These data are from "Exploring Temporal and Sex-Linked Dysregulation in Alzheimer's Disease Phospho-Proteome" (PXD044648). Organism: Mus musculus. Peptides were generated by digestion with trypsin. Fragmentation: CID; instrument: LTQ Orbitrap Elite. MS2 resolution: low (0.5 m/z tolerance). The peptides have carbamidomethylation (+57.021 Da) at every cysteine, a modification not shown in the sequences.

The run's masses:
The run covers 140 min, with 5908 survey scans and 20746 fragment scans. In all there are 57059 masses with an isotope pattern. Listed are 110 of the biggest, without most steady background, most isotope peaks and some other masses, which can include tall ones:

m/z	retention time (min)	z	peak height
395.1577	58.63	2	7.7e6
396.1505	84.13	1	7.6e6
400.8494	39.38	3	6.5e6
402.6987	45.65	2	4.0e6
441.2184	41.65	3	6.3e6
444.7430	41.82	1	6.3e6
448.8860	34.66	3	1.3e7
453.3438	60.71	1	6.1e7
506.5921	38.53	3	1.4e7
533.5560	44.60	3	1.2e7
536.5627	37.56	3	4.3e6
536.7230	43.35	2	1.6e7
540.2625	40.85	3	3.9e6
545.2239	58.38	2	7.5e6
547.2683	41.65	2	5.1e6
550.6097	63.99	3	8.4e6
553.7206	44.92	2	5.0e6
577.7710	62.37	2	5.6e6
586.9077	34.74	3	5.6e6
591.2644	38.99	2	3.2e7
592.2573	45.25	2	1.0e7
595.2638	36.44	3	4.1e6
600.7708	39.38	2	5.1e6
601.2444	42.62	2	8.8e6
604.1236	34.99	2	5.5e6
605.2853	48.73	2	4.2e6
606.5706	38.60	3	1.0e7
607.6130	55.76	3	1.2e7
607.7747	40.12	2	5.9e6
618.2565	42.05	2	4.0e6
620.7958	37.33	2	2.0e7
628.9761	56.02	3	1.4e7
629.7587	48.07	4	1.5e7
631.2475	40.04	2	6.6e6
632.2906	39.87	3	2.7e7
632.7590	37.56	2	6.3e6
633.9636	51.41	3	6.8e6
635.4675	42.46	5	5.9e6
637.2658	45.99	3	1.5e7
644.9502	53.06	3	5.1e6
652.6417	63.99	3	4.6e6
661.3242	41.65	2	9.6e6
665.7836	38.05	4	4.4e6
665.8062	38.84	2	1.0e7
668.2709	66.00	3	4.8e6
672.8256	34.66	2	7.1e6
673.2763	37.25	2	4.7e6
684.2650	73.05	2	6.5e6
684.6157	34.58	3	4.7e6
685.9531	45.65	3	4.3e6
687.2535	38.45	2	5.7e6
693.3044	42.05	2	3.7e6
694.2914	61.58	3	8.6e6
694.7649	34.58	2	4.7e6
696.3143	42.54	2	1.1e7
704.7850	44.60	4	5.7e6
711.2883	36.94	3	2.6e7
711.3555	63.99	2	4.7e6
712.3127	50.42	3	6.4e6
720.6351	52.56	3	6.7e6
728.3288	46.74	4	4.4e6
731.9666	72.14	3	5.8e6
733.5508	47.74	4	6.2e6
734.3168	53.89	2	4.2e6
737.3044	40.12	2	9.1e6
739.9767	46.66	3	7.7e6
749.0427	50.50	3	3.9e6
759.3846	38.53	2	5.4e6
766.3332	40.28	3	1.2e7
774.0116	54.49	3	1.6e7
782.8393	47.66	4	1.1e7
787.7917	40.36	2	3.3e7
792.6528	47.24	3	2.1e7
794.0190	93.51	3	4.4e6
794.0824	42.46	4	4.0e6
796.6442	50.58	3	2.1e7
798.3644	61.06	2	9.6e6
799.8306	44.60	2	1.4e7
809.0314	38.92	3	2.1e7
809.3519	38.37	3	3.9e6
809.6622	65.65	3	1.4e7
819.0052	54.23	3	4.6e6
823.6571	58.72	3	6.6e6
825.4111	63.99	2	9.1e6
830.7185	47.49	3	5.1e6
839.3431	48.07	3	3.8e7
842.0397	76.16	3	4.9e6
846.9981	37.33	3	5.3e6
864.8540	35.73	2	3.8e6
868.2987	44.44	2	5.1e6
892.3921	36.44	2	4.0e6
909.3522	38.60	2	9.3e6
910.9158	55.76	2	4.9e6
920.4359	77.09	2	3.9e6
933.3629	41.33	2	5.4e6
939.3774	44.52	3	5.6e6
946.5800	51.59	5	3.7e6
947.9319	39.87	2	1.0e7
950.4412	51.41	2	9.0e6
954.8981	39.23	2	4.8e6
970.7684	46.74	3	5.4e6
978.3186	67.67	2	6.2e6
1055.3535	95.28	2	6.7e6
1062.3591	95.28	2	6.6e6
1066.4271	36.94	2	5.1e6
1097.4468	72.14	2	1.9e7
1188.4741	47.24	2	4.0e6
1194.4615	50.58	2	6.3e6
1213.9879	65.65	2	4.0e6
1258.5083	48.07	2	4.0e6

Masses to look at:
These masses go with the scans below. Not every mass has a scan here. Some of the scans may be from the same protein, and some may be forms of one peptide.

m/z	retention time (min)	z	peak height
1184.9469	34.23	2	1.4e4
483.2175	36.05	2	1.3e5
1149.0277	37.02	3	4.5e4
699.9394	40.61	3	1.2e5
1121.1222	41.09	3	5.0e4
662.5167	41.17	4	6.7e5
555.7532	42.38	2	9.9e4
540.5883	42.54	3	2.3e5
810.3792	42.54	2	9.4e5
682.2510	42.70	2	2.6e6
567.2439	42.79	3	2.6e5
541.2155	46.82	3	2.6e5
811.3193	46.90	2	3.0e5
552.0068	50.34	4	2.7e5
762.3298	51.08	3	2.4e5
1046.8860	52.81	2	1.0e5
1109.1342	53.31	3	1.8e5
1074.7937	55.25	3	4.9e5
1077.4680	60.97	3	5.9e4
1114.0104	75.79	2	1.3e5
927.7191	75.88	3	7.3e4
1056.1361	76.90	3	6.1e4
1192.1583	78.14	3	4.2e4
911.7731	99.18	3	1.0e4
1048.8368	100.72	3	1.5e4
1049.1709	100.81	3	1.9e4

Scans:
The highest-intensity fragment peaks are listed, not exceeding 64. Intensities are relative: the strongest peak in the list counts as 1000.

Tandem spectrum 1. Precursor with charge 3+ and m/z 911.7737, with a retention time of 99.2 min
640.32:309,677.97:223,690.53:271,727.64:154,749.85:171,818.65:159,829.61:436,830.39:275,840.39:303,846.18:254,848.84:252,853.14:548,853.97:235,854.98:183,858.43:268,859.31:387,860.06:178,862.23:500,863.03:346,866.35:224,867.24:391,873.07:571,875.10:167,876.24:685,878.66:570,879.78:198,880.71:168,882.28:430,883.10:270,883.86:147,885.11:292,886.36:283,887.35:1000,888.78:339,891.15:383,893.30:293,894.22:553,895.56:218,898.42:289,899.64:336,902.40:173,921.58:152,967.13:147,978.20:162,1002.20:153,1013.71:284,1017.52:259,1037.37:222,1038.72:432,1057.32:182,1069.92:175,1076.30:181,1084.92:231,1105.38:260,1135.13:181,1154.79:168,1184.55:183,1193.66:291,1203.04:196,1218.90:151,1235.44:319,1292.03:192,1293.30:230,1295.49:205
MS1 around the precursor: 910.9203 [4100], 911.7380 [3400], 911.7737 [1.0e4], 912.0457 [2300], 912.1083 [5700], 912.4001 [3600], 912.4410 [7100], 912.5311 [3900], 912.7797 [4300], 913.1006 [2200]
Best candidate: GPDTGLVPLAYVTLTPTPSS[+79.9663]PPGSSQN
Reliability: 0.40
Also possible: anything else - 0.60
Annotation: y(8) (853.14), y(12) (1235.44), b(7) (640.32), b(24)++ (1193.66), b(17)++ (848.84), y(8) isotope (853.97), y(10) (1037.37), b(15)++ (749.85), b(10) (921.58)

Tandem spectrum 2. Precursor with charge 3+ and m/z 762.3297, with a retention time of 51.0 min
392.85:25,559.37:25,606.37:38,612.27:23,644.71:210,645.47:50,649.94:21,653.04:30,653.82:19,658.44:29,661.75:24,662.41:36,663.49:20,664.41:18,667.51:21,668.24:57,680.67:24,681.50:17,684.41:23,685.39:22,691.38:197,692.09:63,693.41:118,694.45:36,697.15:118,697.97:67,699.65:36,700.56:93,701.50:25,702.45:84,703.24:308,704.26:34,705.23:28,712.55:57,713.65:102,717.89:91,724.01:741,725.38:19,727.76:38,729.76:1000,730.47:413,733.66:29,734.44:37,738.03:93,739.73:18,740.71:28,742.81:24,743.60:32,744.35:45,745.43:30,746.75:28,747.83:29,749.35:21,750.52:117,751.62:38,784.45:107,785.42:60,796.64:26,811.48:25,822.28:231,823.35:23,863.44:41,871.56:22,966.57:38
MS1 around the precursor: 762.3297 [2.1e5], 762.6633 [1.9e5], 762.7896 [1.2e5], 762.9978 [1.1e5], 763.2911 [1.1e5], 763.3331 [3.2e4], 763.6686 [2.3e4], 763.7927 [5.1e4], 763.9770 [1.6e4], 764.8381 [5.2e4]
Best candidate: DAS[+79.9663]PGRGSHSQSSS[+79.9663]PGALTLGR
Reliability: 0.40
Also possible: DAS[+79.9663]PGRGSHSQS[+79.9663]SSPGALTLGR - 0.15; DAS[+79.9663]PGRGSHSQSS[+79.9663]SPGALTLGR - 0.15; DAS[+79.9663]PGRGS[+79.9663]HSQSSSPGALTLGR - 0.10; anything else - 0.20
Annotation, assuming the first: precursor-H3PO4+++ (729.76), y(21)+++ (724.01), y(14)-H2O++ (730.47), b(7)-H2O (703.24), y(19)+++ (644.71), y(8) (784.45), y(20)+++ (700.56), b(14)-H3PO4++ (702.45), y(8) isotope (785.42), y(5) (559.37), b(18)-H3PO4++ (871.56)

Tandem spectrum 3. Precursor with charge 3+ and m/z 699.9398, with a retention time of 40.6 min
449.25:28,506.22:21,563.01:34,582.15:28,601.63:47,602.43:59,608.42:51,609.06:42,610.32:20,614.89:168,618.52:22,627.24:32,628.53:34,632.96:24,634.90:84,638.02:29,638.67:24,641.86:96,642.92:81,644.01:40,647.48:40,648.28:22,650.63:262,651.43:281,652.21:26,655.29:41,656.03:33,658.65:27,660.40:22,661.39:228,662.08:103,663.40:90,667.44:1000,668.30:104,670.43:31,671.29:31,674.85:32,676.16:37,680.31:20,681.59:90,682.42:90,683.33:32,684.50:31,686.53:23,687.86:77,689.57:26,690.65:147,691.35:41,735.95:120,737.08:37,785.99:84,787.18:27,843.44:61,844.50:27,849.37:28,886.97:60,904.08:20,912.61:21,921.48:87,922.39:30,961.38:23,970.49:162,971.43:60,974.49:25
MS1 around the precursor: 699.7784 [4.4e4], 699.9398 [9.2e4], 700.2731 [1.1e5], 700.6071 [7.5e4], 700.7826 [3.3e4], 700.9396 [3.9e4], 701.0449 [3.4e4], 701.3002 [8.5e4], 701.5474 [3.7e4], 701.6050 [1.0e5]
Best candidate: SAS[+79.9663]SDTSEELNSQDS[+79.9663]PKR
Reliability: 0.55
Also possible: SAS[+79.9663]SDTSEELNS[+79.9663]QDSPKR - 0.15; SASS[+79.9663]DTSEELNSQDS[+79.9663]PKR - 0.15; S[+79.9663]ASSDTSEELNSQDS[+79.9663]PKR - 0.05
Annotation, assuming the first: precursor-H3PO4+++ (667.44), y(16)++ (970.49), y(16)-H3PO4++ (921.48), y(13)++ (785.99)

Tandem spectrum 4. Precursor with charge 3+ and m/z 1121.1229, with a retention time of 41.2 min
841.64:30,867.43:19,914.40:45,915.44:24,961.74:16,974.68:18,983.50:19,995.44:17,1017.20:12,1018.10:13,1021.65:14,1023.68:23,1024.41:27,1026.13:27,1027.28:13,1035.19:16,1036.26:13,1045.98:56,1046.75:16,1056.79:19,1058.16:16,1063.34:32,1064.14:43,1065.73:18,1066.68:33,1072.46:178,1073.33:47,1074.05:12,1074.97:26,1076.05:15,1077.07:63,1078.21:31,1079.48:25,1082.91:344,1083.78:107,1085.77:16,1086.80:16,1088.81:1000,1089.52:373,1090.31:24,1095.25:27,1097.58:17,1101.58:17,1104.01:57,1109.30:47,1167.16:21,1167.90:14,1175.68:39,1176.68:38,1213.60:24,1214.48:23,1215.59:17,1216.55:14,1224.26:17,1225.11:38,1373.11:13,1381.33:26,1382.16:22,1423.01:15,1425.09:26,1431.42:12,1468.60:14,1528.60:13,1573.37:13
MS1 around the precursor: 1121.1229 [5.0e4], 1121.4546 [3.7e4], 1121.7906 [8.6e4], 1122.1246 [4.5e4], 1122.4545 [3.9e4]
Best candidate: KAESSPNAEPSDEGNSREHS[+79.9663]AGSCTNFQCK
Reliability: 0.45
Also possible: KAESSPNAEPSDEGNS[+79.9663]REHSAGSCTNFQCK - 0.35; KAESSPNAEPSDEGNSREHSAGS[+79.9663]CTNFQCK - 0.05; anything else - 0.15
Annotation, assuming the first: precursor-H3PO4+++ (1088.81), b(29)+++ or y(29)-H2O+++ (1072.46), b(9) (914.40), y(18)-H3PO4++ (1026.13), y(18)++ (1074.97), b(9) isotope (915.44), b(12) (1213.60), b(12) isotope (1214.48)

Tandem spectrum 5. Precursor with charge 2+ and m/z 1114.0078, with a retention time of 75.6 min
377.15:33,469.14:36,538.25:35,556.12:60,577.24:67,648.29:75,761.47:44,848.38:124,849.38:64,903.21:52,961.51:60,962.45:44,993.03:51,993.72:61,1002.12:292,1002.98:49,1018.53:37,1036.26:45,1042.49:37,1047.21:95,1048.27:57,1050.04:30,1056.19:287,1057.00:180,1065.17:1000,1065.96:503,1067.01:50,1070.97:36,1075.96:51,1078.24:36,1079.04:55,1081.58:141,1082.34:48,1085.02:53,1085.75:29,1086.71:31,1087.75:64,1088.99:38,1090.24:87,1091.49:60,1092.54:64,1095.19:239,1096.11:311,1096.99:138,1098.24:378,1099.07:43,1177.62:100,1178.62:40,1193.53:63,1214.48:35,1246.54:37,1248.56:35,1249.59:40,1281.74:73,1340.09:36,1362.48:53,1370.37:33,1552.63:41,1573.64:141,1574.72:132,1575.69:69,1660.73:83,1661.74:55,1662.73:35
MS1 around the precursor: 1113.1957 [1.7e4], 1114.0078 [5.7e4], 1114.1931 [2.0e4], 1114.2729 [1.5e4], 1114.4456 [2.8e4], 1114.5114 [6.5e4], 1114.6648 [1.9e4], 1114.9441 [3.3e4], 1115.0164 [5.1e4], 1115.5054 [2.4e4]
Best candidate: GS[+79.9663]PTGSSPNNASELSLASLTEK
Reliability: 0.70
Also possible: GSPTGS[+79.9663]SPNNASELSLASLTEK - 0.10; GSPT[+79.9663]GSSPNNASELSLASLTEK - 0.10; GSPTGSS[+79.9663]PNNASELSLASLTEK - 0.05
Annotation, assuming the first: precursor-H3PO4++ (1065.17), y(20)++ (1002.12), y(15) (1573.64), y(15) isotope (1574.72), y(8) (848.38), y(11) (1177.62), y(16) (1660.73), y(6) (648.29), y(5) (577.24), y(8) isotope (849.38), y(9) (961.51), b(7)-H3PO4 (556.12), y(16) isotope (1661.74), b(14)-NH3 (1362.48), y(7) (761.47), y(9) isotope (962.45), b(17)-H3PO4 (1552.63), y(11) isotope (1178.62), b(6)-H3PO4 (469.14), y(12) (1248.56), y(3) (377.15)

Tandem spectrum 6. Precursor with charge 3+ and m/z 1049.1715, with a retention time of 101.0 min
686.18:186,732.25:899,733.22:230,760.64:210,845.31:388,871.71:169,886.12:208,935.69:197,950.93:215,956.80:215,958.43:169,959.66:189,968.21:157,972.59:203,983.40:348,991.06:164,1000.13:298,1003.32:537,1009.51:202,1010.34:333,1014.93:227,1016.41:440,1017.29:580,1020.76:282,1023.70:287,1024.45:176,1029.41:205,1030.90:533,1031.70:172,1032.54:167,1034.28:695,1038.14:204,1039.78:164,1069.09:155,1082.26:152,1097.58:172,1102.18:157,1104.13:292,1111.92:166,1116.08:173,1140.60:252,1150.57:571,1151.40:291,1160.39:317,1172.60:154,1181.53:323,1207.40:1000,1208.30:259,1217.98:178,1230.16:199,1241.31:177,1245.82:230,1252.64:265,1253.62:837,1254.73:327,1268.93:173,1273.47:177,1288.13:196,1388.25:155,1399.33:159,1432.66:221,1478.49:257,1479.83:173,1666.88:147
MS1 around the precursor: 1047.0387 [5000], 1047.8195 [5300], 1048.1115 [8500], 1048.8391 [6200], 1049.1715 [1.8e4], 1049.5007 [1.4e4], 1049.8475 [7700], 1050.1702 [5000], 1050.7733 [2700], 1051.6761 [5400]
Best candidate: APLPPPLPEEVIPQPDS[+79.9663]SLEILPEDEDGA via the M+1 peak
Reliability: 0.45
Also possible: APLPPPLPEEVIPQPDSS[+79.9663]LEILPEDEDGA via the M+1 peak - 0.40
Annotation, assuming the first: b(22)++ (1207.40), y(7) (732.25), b(12) (1253.62), b(21)++ (1150.57), precursor-H3PO4+++ (1016.41), y(8) (845.31), b(12) isotope (1254.73), b(11) (1140.60), y(7) isotope (733.22), b(19)++ (1029.41), y(9) (958.43)

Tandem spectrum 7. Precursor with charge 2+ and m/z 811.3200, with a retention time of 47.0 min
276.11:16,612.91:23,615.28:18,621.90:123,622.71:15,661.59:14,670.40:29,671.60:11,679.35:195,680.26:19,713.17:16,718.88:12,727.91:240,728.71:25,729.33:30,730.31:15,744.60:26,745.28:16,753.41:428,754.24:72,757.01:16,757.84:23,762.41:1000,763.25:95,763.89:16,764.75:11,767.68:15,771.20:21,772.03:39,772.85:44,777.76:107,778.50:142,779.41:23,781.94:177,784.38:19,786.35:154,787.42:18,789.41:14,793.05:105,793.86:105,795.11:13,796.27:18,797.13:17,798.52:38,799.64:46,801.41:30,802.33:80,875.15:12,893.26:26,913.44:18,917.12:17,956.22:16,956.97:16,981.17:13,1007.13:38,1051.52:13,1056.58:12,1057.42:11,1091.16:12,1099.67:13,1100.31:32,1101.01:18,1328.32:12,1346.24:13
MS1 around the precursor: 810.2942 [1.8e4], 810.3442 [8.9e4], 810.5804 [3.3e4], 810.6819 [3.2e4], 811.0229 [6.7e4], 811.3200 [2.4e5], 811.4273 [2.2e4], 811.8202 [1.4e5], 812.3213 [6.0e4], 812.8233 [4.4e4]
Best candidate: S[+79.9663]PDCTHDNPLETR
Reliability: 0.90
Also possible: SPDCT[+79.9663]HDNPLETR - 0.05
Annotation, assuming the first: precursor-H3PO4++ (762.41), y(12)++ (727.91), y(11)++ (679.35), y(10)++ (621.90), precursor-H2O++ (802.33), b(8) (1007.13), y(6) (729.33), y(11)-H2O++ (670.40), b(7) (893.26), y(6) isotope (730.31)

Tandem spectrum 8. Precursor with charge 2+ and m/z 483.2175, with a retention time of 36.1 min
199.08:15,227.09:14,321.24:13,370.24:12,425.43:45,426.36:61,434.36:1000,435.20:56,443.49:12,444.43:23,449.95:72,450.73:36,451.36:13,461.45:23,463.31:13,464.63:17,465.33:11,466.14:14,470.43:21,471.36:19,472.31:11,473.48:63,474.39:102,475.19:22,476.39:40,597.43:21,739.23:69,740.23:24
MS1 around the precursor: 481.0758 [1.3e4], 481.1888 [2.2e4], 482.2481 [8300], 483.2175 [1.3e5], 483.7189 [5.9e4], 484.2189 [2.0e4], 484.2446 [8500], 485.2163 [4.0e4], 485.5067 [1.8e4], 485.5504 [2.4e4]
Best candidate: IIS[+79.9663]AHGCK
Reliability: 0.90
Annotation: precursor-H3PO4++ (434.36), precursor-H2O++ (474.39), y(6) (739.23), y(6) isotope (740.23)

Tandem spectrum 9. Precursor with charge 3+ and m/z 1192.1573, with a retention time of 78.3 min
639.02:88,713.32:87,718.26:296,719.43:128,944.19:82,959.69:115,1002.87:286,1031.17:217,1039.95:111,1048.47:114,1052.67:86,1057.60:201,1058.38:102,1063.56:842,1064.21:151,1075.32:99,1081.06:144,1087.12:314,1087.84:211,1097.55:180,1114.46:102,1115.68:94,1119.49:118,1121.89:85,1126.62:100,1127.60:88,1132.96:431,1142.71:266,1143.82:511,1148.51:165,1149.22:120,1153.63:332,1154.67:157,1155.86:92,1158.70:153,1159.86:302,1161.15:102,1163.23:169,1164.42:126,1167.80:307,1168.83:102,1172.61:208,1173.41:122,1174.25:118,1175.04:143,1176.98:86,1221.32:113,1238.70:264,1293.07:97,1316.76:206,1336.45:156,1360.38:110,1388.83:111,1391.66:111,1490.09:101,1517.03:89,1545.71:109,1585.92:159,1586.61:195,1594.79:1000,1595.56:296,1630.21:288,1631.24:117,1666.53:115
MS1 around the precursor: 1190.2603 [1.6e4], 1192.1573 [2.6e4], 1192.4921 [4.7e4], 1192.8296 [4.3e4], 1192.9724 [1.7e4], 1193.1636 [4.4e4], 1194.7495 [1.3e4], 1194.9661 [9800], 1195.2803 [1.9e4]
Best candidate: [+42.0106]-AAMAPGGGGSGSGVNPFLS[+79.9663]DSDEDDDEVAATEDRR
Reliability: 0.45
Also possible: [+42.0106]-AAMAPGGGGSGSGVNPFLSDS[+79.9663]DEDDDEVAATEDRR - 0.40; anything else - 0.15
Annotation, assuming the first: y(31)++ (1594.79), y(31)+++ (1063.56), y(19)++ (1132.96), y(32)+++ (1087.12), precursor-H3PO4+++ (1159.86), y(32)++ (1630.21), y(17)++ (1002.87), y(21)++ (1238.70), y(23)++ (1316.76), b(25)-H3PO4++ (1158.70), y(12) (1391.66), y(25)++ (1388.83), y(24)++ (1360.38), y(11)++ (639.02)

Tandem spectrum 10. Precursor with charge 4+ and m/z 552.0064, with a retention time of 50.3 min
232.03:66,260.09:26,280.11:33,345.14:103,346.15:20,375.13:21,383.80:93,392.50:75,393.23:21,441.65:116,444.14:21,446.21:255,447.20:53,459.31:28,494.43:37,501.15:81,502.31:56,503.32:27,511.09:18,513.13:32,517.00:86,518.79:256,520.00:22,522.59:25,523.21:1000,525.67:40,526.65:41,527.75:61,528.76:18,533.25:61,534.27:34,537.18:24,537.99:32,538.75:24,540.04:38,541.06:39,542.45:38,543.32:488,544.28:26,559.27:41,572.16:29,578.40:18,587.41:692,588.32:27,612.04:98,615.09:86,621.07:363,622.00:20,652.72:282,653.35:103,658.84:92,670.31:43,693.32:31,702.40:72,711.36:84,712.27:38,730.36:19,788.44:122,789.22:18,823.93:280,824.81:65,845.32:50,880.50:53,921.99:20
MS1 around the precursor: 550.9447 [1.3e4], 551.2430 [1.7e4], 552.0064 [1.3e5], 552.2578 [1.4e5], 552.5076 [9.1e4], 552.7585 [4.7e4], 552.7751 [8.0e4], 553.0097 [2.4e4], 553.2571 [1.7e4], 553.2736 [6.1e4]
Best candidate: DASPGRGSHSQSSS[+79.9663]PGALTLGR
Reliability: 0.50
Also possible: DAS[+79.9663]PGRGSHSQSSSPGALTLGR - 0.20; DASPGRGSHSQSS[+79.9663]SPGALTLGR - 0.10; DASPGRGSHSQS[+79.9663]SSPGALTLGR - 0.10
Annotation, assuming the first: b(18)+++ (587.41), b(19)+++ (621.07), b(17)++ (823.93), y(4) (446.21), b(16)++ (788.44), y(3) (345.14), b(20)+++ (658.84), y(2) (232.03), y(4) isotope (447.20), y(5) (559.27)

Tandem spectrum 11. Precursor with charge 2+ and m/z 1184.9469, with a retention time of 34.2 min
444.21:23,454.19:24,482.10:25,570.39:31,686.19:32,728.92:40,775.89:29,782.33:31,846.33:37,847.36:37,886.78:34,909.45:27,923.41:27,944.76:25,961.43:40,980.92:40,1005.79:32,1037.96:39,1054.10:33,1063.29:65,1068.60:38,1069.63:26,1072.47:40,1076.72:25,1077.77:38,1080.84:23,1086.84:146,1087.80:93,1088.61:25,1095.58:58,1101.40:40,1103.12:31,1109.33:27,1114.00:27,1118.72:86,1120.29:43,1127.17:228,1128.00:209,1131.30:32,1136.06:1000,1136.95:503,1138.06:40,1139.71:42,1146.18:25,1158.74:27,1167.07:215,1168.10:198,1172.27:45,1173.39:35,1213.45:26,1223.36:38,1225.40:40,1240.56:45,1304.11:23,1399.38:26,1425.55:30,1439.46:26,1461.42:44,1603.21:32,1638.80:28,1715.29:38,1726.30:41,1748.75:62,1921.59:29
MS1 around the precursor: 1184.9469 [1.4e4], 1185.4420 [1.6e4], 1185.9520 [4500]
Best candidate: HQSEQGNQGQESDS[+79.9663]EAEGEDK
Reliability: 0.85
Also possible: anything else - 0.15
Annotation: precursor-H3PO4++ (1136.06), y(9)-H3PO4 (961.43), b(11) (1223.36), y(8)-H3PO4 (846.33), b(13) (1425.55), b(17) (1921.59), b(8) (909.45), b(4) (482.10), a(4) (454.19)

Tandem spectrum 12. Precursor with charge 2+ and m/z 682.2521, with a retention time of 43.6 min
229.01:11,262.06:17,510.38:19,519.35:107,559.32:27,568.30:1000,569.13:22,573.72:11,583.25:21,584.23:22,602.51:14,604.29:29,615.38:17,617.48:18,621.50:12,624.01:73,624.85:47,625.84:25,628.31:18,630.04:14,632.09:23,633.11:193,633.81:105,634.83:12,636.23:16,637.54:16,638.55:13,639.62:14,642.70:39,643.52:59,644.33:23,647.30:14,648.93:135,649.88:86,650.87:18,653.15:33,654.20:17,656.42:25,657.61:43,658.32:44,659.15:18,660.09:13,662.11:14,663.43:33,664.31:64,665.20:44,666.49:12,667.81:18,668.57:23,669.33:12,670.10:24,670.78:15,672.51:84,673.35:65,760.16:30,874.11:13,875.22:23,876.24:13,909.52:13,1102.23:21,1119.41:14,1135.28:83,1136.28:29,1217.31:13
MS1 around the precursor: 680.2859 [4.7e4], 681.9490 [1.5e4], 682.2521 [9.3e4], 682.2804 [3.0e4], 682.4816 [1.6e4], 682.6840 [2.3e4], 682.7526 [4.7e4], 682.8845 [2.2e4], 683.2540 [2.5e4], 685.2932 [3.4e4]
Best candidate: LDPYDS[+79.9663]SEDDK
Reliability: 0.50
Also possible: LDPYDSS[+79.9663]EDDK - 0.45
Annotation, assuming the first: y(9)++ (568.30), precursor-H3PO4++ (633.11), y(9)-H3PO4++ (519.35), y(9) (1135.28), b(5) (604.29), y(9) isotope (1136.28), y(7) (875.22), b(9) (1102.23), y(6)-H3PO4 (662.11), b(10)-H3PO4 (1119.41), y(7) isotope (876.24)

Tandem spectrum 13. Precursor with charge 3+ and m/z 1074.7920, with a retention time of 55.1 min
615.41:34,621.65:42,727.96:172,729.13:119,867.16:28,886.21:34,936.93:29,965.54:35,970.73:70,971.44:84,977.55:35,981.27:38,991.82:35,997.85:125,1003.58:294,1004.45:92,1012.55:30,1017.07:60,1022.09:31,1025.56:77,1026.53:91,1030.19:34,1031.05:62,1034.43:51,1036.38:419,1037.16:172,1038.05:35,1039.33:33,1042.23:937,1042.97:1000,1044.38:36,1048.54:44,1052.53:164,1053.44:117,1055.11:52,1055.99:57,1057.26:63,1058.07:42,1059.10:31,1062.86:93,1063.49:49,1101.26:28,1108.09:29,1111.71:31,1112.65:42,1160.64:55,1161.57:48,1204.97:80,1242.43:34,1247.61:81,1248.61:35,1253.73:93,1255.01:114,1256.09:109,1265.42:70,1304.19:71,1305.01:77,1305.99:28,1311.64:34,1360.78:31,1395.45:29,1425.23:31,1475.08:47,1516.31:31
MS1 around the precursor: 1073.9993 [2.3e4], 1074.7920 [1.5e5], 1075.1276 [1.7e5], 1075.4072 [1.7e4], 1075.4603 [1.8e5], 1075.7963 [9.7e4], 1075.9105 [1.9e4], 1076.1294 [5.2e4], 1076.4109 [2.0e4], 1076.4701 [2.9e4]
Best candidate: VDNSSLTGESEPQTRS[+79.9663]PDCTHDNPLETR
Reliability: 0.80
Also possible: VDNSSLTGESEPQT[+79.9663]RSPDCTHDNPLETR - 0.05; anything else - 0.15
Annotation, assuming the first: precursor-H3PO4+++ (1042.23), y(17)-H3PO4++ or y(26)+++ (1003.58), y(12)++ (727.96), y(17)++ (1052.53), y(22)-H3PO4++ (1255.01), y(21)++ (1253.73), b(22)++ (1247.61), y(21)-H3PO4++ (1204.97), y(19)++ (1160.64), y(10) (1242.43), y(23)-H3PO4++ (1311.64), y(5) (615.41), y(19)-H3PO4++ (1111.71), b(19)-H3PO4++ (1022.09), b(26)-H3PO4++ (1425.23)

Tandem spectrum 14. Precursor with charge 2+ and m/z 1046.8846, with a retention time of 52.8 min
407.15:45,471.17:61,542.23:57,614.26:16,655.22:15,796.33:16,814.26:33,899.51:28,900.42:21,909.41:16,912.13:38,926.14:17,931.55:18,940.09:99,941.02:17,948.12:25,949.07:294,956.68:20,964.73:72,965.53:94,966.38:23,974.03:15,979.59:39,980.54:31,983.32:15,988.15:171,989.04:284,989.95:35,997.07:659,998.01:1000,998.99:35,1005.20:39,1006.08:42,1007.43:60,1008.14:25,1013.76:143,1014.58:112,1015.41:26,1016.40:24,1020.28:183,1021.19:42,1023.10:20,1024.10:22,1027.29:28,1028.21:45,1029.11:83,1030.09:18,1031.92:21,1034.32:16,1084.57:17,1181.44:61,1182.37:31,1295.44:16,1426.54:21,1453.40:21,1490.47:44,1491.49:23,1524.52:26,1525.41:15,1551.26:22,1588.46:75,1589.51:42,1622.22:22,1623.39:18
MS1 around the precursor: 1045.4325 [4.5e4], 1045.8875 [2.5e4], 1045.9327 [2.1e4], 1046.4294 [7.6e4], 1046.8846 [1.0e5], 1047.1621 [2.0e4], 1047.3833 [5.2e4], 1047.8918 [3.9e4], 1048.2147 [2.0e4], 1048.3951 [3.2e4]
Best candidate: HS[+79.9663]SLPT[+79.9663]ES[+79.9663]DEDIAPAQR
Reliability: 0.60
Also possible: HSS[+79.9663]LPT[+79.9663]ES[+79.9663]DEDIAPAQR - 0.35
Annotation, assuming the first: precursor-H3PO4++ (998.01), y(13) (1588.46), y(4) (471.17), y(10) (1181.44), y(5) (542.23), b(4)-H3PO4 (407.15), y(13)-H3PO4 (1490.47), y(13) isotope (1589.51), b(7) (912.13), b(7)-H3PO4 (814.26), y(10) isotope (1182.37), y(8) (899.51), b(13)-H3PO4 (1524.52), b(12) (1551.26), b(12)-H3PO4 (1453.40), b(13)-H3PO4 isotope (1525.41)

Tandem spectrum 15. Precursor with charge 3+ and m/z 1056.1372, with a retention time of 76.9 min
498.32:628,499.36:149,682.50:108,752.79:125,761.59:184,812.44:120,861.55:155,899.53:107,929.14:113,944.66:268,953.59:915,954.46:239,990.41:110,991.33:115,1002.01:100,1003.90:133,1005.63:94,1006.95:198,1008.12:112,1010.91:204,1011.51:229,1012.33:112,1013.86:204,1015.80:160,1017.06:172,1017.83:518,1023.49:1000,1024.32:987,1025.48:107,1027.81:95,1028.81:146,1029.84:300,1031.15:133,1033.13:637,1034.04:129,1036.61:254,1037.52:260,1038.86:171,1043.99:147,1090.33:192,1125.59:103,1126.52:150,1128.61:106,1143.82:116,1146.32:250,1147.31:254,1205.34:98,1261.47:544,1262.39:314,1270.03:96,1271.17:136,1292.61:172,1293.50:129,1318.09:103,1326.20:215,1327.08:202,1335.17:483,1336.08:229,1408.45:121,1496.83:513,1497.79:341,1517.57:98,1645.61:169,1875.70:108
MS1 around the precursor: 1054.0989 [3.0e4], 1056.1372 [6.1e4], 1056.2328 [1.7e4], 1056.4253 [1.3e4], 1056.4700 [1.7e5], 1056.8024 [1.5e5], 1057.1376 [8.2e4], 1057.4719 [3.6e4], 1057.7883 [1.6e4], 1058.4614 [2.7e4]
Best candidate: WALSTEDANASDPSAEGTAS[+79.9663]PESDAQPLIR
Reliability: 0.85
Also possible: anything else - 0.15
Annotation: precursor-H3PO4+++ (1023.49), y(18)++ (953.59), y(4) (498.32), b(12) (1261.47), b(29)++ (1496.83), b(26)++ (1335.17), b(12) isotope (1262.39), y(22)++ (1147.31), b(11) (1146.32), b(26)-H2O++ (1326.20), y(19)++ (1010.91), y(21)++ (1090.33), y(14)++ (761.59), y(11) (1292.61), b(16) (1645.61), y(16)++ (861.55), y(4) isotope (499.36), b(25)++ (1271.17), y(11) isotope (1293.50), y(7) (812.44), b(19)-H2O++ (929.14), y(12)++ (682.50), y(8) (899.53), y(10) (1125.59), y(19)-H2O++ (1002.01), y(20)-H3PO4++ (1005.63)

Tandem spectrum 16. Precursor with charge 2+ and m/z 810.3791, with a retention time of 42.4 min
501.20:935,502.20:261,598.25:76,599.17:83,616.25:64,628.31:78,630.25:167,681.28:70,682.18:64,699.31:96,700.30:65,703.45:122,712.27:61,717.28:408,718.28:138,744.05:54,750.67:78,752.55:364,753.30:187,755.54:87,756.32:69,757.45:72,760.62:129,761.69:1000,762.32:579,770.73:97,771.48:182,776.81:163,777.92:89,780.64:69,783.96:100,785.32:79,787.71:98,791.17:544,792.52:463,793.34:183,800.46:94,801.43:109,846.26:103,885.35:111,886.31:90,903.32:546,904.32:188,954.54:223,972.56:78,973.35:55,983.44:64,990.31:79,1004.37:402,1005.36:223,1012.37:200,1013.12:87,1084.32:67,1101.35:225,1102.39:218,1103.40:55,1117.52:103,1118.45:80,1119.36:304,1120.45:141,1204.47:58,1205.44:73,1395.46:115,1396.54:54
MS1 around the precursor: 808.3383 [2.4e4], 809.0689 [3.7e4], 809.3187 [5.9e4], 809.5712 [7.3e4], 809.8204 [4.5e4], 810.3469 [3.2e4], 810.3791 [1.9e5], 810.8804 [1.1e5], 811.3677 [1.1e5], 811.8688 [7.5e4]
Best candidate: VDNSSLTGESEPQTR
Reliability: 0.99
Annotation: y(4) (501.20), y(8) (903.32), y(6) or b(7) (717.28), y(9) (1004.37), b(11) (1119.36), y(4) isotope (502.20), b(11)-H2O (1101.35), y(9) isotope (1005.36), y(8) isotope (904.32), y(5) (630.25), b(11) isotope (1120.45), y(13)++ (703.45), b(9)-H2O or y(8)-H2O (885.35), precursor-H2O++ (801.43), y(7) (846.26), y(10) (1117.52), y(6)-H2O or b(7)-H2O (699.31), b(6)-NH3 (599.17), y(10) isotope (1118.45), b(10) (990.31), b(6)-H2O (598.25), b(6) (616.25), y(11) (1204.47)

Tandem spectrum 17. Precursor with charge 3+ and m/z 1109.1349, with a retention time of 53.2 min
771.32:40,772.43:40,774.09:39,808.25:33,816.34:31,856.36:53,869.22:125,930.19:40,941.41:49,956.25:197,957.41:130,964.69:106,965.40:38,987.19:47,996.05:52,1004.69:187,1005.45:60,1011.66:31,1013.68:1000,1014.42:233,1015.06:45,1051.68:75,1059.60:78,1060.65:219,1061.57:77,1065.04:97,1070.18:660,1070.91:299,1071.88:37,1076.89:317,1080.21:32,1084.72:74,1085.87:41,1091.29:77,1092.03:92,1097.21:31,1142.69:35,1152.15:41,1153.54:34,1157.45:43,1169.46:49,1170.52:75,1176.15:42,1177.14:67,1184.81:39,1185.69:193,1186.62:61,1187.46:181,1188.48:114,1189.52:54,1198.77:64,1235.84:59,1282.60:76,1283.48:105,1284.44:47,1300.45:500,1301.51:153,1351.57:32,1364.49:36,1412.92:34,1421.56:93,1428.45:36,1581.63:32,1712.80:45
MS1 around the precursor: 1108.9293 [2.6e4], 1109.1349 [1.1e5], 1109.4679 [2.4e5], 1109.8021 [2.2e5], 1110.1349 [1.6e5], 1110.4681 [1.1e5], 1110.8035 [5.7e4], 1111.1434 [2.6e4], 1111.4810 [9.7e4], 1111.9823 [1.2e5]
Best candidate: QADVADQQTTELPAENGETENQSPAS[+79.9663]EEEK
Reliability: 0.80
Also possible: QADVADQQTTELPAENGETENQS[+79.9663]PASEEEK - 0.15
Annotation, assuming the first: y(18)++ (1013.68), y(19)++ (1070.18), b(12) (1300.45), precursor-H3PO4+++ (1076.89), y(8) (956.25), b(22)++ (1185.69), b(11) (1187.46), b(12) isotope (1301.51), y(7) (869.22), b(11) isotope (1188.48), y(17)++ (964.69), b(12)-NH3 (1283.48), y(25)++ (1421.56), b(12)-H2O (1282.60), b(11)-H2O (1169.46), b(12)-NH3 isotope (1284.44), y(7)-H3PO4 (771.32), y(21)++ (1184.81), y(12) (1428.45)

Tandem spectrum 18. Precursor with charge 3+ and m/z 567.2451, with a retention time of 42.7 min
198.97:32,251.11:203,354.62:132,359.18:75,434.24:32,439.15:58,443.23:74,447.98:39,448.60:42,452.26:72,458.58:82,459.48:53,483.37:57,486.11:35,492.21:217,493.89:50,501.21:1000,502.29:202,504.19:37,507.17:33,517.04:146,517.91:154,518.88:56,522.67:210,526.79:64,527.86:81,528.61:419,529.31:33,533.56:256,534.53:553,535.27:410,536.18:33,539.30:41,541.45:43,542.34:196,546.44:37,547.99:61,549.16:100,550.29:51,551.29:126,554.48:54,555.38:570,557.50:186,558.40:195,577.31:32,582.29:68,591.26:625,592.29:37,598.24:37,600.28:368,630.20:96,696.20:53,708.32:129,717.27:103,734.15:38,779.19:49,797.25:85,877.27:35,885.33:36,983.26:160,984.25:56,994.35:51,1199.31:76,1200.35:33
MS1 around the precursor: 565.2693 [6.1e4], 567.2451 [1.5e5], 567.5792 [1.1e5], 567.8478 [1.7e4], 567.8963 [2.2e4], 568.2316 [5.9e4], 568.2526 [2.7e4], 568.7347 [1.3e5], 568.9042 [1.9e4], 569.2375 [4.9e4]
Best candidate: VDNSSLTGES[+79.9663]EPQTR
Reliability: 0.35
Also possible: VDNS[+79.9663]SLTGESEPQTR - 0.25; VDNSS[+79.9663]LTGESEPQTR - 0.15; VDNSSLT[+79.9663]GESEPQTR - 0.15
Annotation, assuming the first: y(4) (501.21), b(11)-H2O++ (591.26), precursor-H3PO4+++ (534.53), b(11)++ (600.28), y(9)-H2O++ (533.56), y(8)++ (492.21), y(4)++ (251.11), y(4) isotope (502.29), y(8) (983.26), b(11)-H3PO4++ (551.29), b(7) (717.27), y(5) (630.20), y(6) (797.25), b(11) (1199.31), b(7)++ (359.18), b(9)++ (452.26), b(10)-H2O++ (526.79), y(8) isotope (984.25), y(9)-H3PO4++ (493.89), y(6)-H2O (779.19), b(6)-H2O (598.24), b(5)-NH3 (486.11), b(11) isotope (1200.35)

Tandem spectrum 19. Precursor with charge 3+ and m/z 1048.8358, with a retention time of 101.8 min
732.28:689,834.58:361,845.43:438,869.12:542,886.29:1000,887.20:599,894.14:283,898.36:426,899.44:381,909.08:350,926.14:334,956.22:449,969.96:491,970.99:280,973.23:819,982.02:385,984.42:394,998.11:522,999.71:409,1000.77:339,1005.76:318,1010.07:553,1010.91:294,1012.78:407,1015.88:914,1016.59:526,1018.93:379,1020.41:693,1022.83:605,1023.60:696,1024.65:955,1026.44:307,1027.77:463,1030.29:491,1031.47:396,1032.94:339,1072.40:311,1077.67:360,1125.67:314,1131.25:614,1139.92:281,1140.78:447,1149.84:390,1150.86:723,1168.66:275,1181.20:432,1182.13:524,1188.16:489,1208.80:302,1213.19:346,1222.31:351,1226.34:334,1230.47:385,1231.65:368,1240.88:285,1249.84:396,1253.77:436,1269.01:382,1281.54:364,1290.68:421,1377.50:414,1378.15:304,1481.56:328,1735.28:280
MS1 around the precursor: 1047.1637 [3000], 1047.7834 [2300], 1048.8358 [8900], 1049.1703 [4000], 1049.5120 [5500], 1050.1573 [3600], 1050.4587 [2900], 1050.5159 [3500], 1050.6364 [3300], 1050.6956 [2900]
Best candidate: APLPPPLPEEVIPQPDSS[+79.9663]LEILPEDEDGA
Reliability: 0.30
Also possible: APLPPPLPEEVIPQPDS[+79.9663]SLEILPEDEDGA - 0.30; anything else - 0.40
Annotation, assuming the first: b(18)++ (973.23), b(21)++ (1150.86), y(7) (732.28), precursor-H3PO4+++ (1016.59), b(11) (1140.78), y(8) (845.43), b(12) (1253.77), b(25)++ (1378.15)

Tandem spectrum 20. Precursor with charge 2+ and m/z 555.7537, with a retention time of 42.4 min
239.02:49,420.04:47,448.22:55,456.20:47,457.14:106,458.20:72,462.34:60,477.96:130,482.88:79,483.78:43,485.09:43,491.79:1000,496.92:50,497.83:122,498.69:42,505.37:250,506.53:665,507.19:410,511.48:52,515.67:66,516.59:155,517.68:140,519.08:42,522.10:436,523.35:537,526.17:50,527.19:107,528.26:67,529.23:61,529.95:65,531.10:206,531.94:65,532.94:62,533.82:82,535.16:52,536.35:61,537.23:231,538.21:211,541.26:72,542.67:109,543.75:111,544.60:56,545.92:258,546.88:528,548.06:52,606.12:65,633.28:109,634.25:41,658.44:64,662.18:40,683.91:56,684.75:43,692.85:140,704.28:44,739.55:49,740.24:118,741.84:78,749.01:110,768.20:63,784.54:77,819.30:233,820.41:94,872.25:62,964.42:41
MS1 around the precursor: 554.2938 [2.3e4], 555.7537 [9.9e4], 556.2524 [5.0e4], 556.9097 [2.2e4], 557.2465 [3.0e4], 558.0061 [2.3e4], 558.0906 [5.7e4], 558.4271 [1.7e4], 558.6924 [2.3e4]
Best candidate: KDYARYS[+79.9663]K
Reliability: 0.60
Also possible: KDYARY[+79.9663]SK - 0.35
Annotation, assuming the first: y(7)++ (491.79), precursor-H3PO4++ (506.53), precursor-H2O++ (546.88), y(4) (633.28), y(4)-H3PO4 (535.16), y(5) (704.28)

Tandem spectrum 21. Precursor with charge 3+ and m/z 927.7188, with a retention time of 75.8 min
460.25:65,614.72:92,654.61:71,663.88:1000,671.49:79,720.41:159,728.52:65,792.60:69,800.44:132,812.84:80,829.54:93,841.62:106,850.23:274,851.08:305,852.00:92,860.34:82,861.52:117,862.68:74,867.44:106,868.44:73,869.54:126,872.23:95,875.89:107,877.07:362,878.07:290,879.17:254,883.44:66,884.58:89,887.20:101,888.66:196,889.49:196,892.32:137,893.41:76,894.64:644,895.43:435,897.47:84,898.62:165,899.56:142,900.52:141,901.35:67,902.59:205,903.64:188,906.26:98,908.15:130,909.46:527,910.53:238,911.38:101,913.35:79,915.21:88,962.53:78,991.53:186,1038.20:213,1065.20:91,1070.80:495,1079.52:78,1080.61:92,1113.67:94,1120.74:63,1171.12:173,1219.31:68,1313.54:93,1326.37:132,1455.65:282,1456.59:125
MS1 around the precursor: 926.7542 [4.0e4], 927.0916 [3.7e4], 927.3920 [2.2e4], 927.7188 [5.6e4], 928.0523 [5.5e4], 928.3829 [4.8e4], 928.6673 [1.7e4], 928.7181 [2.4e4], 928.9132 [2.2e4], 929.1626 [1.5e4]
Best candidate: VDIITEEMPENALPS[+79.9663]DEDDKDPND
Reliability: 0.90
Annotation: y(11)++ (663.88), precursor-H3PO4+++ (894.64), y(16)-H3PO4++ or y(15)++ (877.07), b(13) (1455.65), y(17)++ (991.53), y(20)++ (1171.12), y(12)++ (720.41), b(7) (800.44), y(11) (1326.37), b(13) isotope (1456.59), b(15)++ (860.34), y(14)++ (812.84), b(8)-H2O (913.35), b(13)++ (728.52), y(4) (460.25), y(19)++ (1120.74)

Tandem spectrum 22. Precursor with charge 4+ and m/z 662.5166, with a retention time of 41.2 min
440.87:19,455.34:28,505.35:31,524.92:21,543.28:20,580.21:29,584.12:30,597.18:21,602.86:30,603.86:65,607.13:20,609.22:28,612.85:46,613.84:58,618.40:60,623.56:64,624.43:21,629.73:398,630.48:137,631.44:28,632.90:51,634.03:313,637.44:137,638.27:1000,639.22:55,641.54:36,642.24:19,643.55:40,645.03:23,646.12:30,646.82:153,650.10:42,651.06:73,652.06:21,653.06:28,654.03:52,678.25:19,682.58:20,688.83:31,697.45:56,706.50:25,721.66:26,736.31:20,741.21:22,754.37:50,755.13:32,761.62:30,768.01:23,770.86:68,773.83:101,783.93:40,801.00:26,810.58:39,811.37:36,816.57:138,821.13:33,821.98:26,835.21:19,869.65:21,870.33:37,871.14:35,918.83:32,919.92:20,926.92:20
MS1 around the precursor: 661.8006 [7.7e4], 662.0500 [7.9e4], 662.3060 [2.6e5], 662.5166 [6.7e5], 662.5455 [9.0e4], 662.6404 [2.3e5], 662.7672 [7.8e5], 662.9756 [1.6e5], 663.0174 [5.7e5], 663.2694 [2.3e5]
Best candidate: AEKPSALNS[+79.9663]EEETHEQS[+79.9663]TEQDK
Reliability: 0.45
Also possible: AEKPSALNS[+79.9663]EEETHEQST[+79.9663]EQDK - 0.20; AEKPSALNS[+79.9663]EEET[+79.9663]HEQSTEQDK - 0.15; anything else - 0.20
Annotation, assuming the first: precursor-H3PO4++++ (638.27), b(12)-H3PO4++ (634.03), y(20)+++ (816.57), y(19)+++ (773.83)

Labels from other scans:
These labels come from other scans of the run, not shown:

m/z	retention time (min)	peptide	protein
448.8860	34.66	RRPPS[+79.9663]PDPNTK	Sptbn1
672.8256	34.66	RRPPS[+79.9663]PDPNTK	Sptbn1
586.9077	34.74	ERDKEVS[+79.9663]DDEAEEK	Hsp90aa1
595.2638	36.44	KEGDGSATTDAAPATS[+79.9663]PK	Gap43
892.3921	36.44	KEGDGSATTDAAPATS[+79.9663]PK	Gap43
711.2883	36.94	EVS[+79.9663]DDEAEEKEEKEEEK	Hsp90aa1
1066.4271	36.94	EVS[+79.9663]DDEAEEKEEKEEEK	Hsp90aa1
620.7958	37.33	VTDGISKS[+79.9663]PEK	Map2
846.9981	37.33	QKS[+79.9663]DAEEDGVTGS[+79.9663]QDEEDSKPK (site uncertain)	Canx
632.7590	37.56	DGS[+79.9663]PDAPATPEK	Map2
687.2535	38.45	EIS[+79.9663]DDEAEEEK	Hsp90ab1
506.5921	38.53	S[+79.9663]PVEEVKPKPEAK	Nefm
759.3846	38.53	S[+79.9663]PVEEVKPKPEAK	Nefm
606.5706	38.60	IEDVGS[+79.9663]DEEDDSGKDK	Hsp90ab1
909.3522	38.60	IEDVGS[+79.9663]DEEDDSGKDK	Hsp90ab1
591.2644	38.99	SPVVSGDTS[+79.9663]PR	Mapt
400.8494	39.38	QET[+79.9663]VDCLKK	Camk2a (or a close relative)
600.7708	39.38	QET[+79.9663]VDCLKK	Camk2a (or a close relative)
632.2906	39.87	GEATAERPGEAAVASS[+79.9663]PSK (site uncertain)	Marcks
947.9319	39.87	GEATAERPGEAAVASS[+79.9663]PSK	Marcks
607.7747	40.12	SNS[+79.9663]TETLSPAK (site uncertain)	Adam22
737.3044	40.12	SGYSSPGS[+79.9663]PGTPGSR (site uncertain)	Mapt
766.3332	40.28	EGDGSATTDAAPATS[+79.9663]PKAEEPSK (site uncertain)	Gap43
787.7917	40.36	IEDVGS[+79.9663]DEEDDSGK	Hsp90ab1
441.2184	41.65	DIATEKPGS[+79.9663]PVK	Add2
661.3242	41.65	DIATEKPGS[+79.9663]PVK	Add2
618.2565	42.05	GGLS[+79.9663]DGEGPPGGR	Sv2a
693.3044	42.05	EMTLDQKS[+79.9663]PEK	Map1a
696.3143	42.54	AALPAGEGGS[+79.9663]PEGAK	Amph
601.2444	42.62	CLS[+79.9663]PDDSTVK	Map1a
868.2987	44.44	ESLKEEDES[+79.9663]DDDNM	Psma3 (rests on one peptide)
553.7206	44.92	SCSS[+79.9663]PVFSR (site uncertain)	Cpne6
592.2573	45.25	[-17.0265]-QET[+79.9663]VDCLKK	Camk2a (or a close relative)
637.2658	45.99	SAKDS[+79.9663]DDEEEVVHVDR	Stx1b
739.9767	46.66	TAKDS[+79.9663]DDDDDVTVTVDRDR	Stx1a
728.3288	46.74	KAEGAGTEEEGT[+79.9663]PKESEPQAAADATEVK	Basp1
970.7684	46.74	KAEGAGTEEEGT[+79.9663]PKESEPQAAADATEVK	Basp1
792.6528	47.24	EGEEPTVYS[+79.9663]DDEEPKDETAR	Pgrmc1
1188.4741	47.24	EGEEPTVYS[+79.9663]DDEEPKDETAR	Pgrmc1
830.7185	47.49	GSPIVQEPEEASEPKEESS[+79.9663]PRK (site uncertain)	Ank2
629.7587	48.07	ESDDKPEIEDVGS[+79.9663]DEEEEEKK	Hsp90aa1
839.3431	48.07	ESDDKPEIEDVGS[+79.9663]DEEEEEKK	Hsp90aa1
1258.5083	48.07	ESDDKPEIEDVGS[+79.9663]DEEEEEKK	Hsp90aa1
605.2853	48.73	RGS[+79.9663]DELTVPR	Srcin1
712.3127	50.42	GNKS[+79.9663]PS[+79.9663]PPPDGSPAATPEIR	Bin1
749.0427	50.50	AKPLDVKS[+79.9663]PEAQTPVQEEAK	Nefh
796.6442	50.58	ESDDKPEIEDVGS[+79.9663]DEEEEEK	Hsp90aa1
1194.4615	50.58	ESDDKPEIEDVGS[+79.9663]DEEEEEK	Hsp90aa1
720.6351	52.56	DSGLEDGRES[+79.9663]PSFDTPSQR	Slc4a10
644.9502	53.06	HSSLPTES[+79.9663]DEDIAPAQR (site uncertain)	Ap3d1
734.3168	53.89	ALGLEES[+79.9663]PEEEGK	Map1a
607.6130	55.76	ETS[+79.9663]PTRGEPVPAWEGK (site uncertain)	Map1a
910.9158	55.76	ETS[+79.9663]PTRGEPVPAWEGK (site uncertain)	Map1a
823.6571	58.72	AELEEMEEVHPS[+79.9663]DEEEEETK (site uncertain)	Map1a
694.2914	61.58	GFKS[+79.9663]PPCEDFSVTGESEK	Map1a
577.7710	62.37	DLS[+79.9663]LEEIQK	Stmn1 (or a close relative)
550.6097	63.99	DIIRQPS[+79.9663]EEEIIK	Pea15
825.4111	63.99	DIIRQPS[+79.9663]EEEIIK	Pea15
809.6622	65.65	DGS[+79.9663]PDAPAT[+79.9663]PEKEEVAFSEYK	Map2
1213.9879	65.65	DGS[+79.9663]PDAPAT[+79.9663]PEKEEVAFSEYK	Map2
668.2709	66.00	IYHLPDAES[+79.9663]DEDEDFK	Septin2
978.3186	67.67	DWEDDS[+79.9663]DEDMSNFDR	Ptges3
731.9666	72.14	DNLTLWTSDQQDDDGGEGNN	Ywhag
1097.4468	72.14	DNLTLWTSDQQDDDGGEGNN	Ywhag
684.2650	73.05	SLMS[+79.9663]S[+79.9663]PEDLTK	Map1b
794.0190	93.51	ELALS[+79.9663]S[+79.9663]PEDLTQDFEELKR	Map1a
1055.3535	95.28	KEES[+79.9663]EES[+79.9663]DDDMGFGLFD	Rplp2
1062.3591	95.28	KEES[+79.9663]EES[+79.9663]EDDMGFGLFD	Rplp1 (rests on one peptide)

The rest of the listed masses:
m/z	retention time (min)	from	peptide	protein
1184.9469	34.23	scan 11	HQSEQGNQGQESDS[+79.9663]EAEGEDK	Sparcl1
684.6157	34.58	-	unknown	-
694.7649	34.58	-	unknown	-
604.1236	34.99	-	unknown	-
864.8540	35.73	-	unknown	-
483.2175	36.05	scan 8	IIS[+79.9663]AHGCK	Atp1a3
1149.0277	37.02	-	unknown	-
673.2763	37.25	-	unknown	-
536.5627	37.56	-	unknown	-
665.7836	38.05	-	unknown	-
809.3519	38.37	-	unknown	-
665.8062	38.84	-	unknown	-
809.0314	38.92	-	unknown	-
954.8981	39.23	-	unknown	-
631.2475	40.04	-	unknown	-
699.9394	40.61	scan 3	SAS[+79.9663]SDTSEELNSQDS[+79.9663]PKR (site uncertain)	Nherf1
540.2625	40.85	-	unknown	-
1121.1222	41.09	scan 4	KAESSPNAEPSDEGNSREHS[+79.9663]AGSCTNFQCK (site uncertain)	Sparcl1
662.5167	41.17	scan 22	AEKPSALNS[+79.9663]EEETHEQS[+79.9663]TEQDK (only a guess)	Sparcl1, if the peptide is right
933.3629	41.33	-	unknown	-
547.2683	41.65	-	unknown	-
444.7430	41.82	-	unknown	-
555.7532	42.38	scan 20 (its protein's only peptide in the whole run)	KDYARYS[+79.9663]K (site uncertain)	Tm9sf3 (rests on one peptide)
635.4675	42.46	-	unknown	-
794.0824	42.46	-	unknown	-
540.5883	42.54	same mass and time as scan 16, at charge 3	VDNSSLTGESEPQTR	Atp1a3 (or a close relative)
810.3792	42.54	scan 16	VDNSSLTGESEPQTR	Atp1a3 (or a close relative)
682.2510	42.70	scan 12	LDPYDS[+79.9663]SEDDK (site uncertain)	Septin4
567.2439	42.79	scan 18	VDNSSLTGES[+79.9663]EPQTR (site uncertain)	Atp1a3 (or a close relative)
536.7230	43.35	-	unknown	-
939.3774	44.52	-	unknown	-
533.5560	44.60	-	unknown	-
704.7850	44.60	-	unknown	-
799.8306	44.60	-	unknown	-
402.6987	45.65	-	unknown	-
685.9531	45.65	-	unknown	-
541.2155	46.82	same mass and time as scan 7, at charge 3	S[+79.9663]PDCTHDNPLETR (site uncertain)	Atp1a3
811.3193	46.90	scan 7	S[+79.9663]PDCTHDNPLETR (site uncertain)	Atp1a3
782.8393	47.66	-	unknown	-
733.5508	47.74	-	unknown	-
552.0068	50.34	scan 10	DASPGRGSHSQSSS[+79.9663]PGALTLGR (site uncertain)	Syn1
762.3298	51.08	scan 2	DAS[+79.9663]PGRGSHSQSSS[+79.9663]PGALTLGR (only a guess)	Syn1, if the peptide is right
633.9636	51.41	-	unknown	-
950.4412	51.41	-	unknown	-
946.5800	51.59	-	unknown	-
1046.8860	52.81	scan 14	HS[+79.9663]SLPT[+79.9663]ES[+79.9663]DEDIAPAQR (site uncertain)	Ap3d1
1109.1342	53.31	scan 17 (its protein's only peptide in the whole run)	QADVADQQTTELPAENGETENQSPAS[+79.9663]EEEK (site uncertain)	Hmgn1 (rests on one peptide)
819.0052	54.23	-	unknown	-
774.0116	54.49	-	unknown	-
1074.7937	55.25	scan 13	VDNSSLTGESEPQTRS[+79.9663]PDCTHDNPLETR (site uncertain)	Atp1a3
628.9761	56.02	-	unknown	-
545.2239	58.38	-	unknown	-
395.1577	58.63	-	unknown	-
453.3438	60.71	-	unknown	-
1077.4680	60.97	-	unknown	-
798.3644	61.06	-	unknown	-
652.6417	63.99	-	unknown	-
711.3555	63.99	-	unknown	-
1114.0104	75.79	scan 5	GS[+79.9663]PTGSSPNNASELSLASLTEK (site uncertain)	Specc1
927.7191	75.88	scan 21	VDIITEEMPENALPS[+79.9663]DEDDKDPND	Ap3d1
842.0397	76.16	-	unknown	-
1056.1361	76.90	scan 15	WALSTEDANASDPSAEGTAS[+79.9663]PESDAQPLIR	Specc1
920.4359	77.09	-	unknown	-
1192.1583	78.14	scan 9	[+42.0106]-AAMAPGGGGSGSGVNPFLS[+79.9663]DSDEDDDEVAATEDRR (site uncertain)	Relch
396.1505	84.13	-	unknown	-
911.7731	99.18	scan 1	GPDTGLVPLAYVTLTPTPSS[+79.9663]PPGSSQN (only a guess)	Rusc2, if the peptide is right
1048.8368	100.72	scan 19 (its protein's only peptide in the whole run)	APLPPPLPEEVIPQPDSS[+79.9663]LEILPEDEDGA (only a guess)	Tbc1d17, if the peptide is right (rests on one peptide)
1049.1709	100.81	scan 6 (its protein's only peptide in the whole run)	APLPPPLPEEVIPQPDS[+79.9663]SLEILPEDEDGA via the M+1 peak (site uncertain)	Tbc1d17 (rests on one peptide)

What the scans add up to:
- Scans 4 and 11: 2 peptides of SPARC-like protein 1 (Sparcl1, P70663). These scans cover residues 259-279 and 396-425 of its 650 residues. Scan 22 may belong here too.
- Scans 5 and 15: 2 peptides of Cytospin-B (Specc1, Q5SXY1). These scans cover residues 197-226 and 354-375 of its 1067 residues.
- Scans 7, 8, 13, 16 and 18: 4 peptides of Sodium/potassium-transporting ATPase subunit alpha-3 (Atp1a3, Q6PIC6). These scans cover residues 195-230 of its 1013 residues. 1 of the peptides could also come from a close relative.
- Scans 14 and 21: 2 peptides of AP-3 complex subunit delta-1 (Ap3d1, O54774). These scans cover residues 753-793 of its 1199 residues.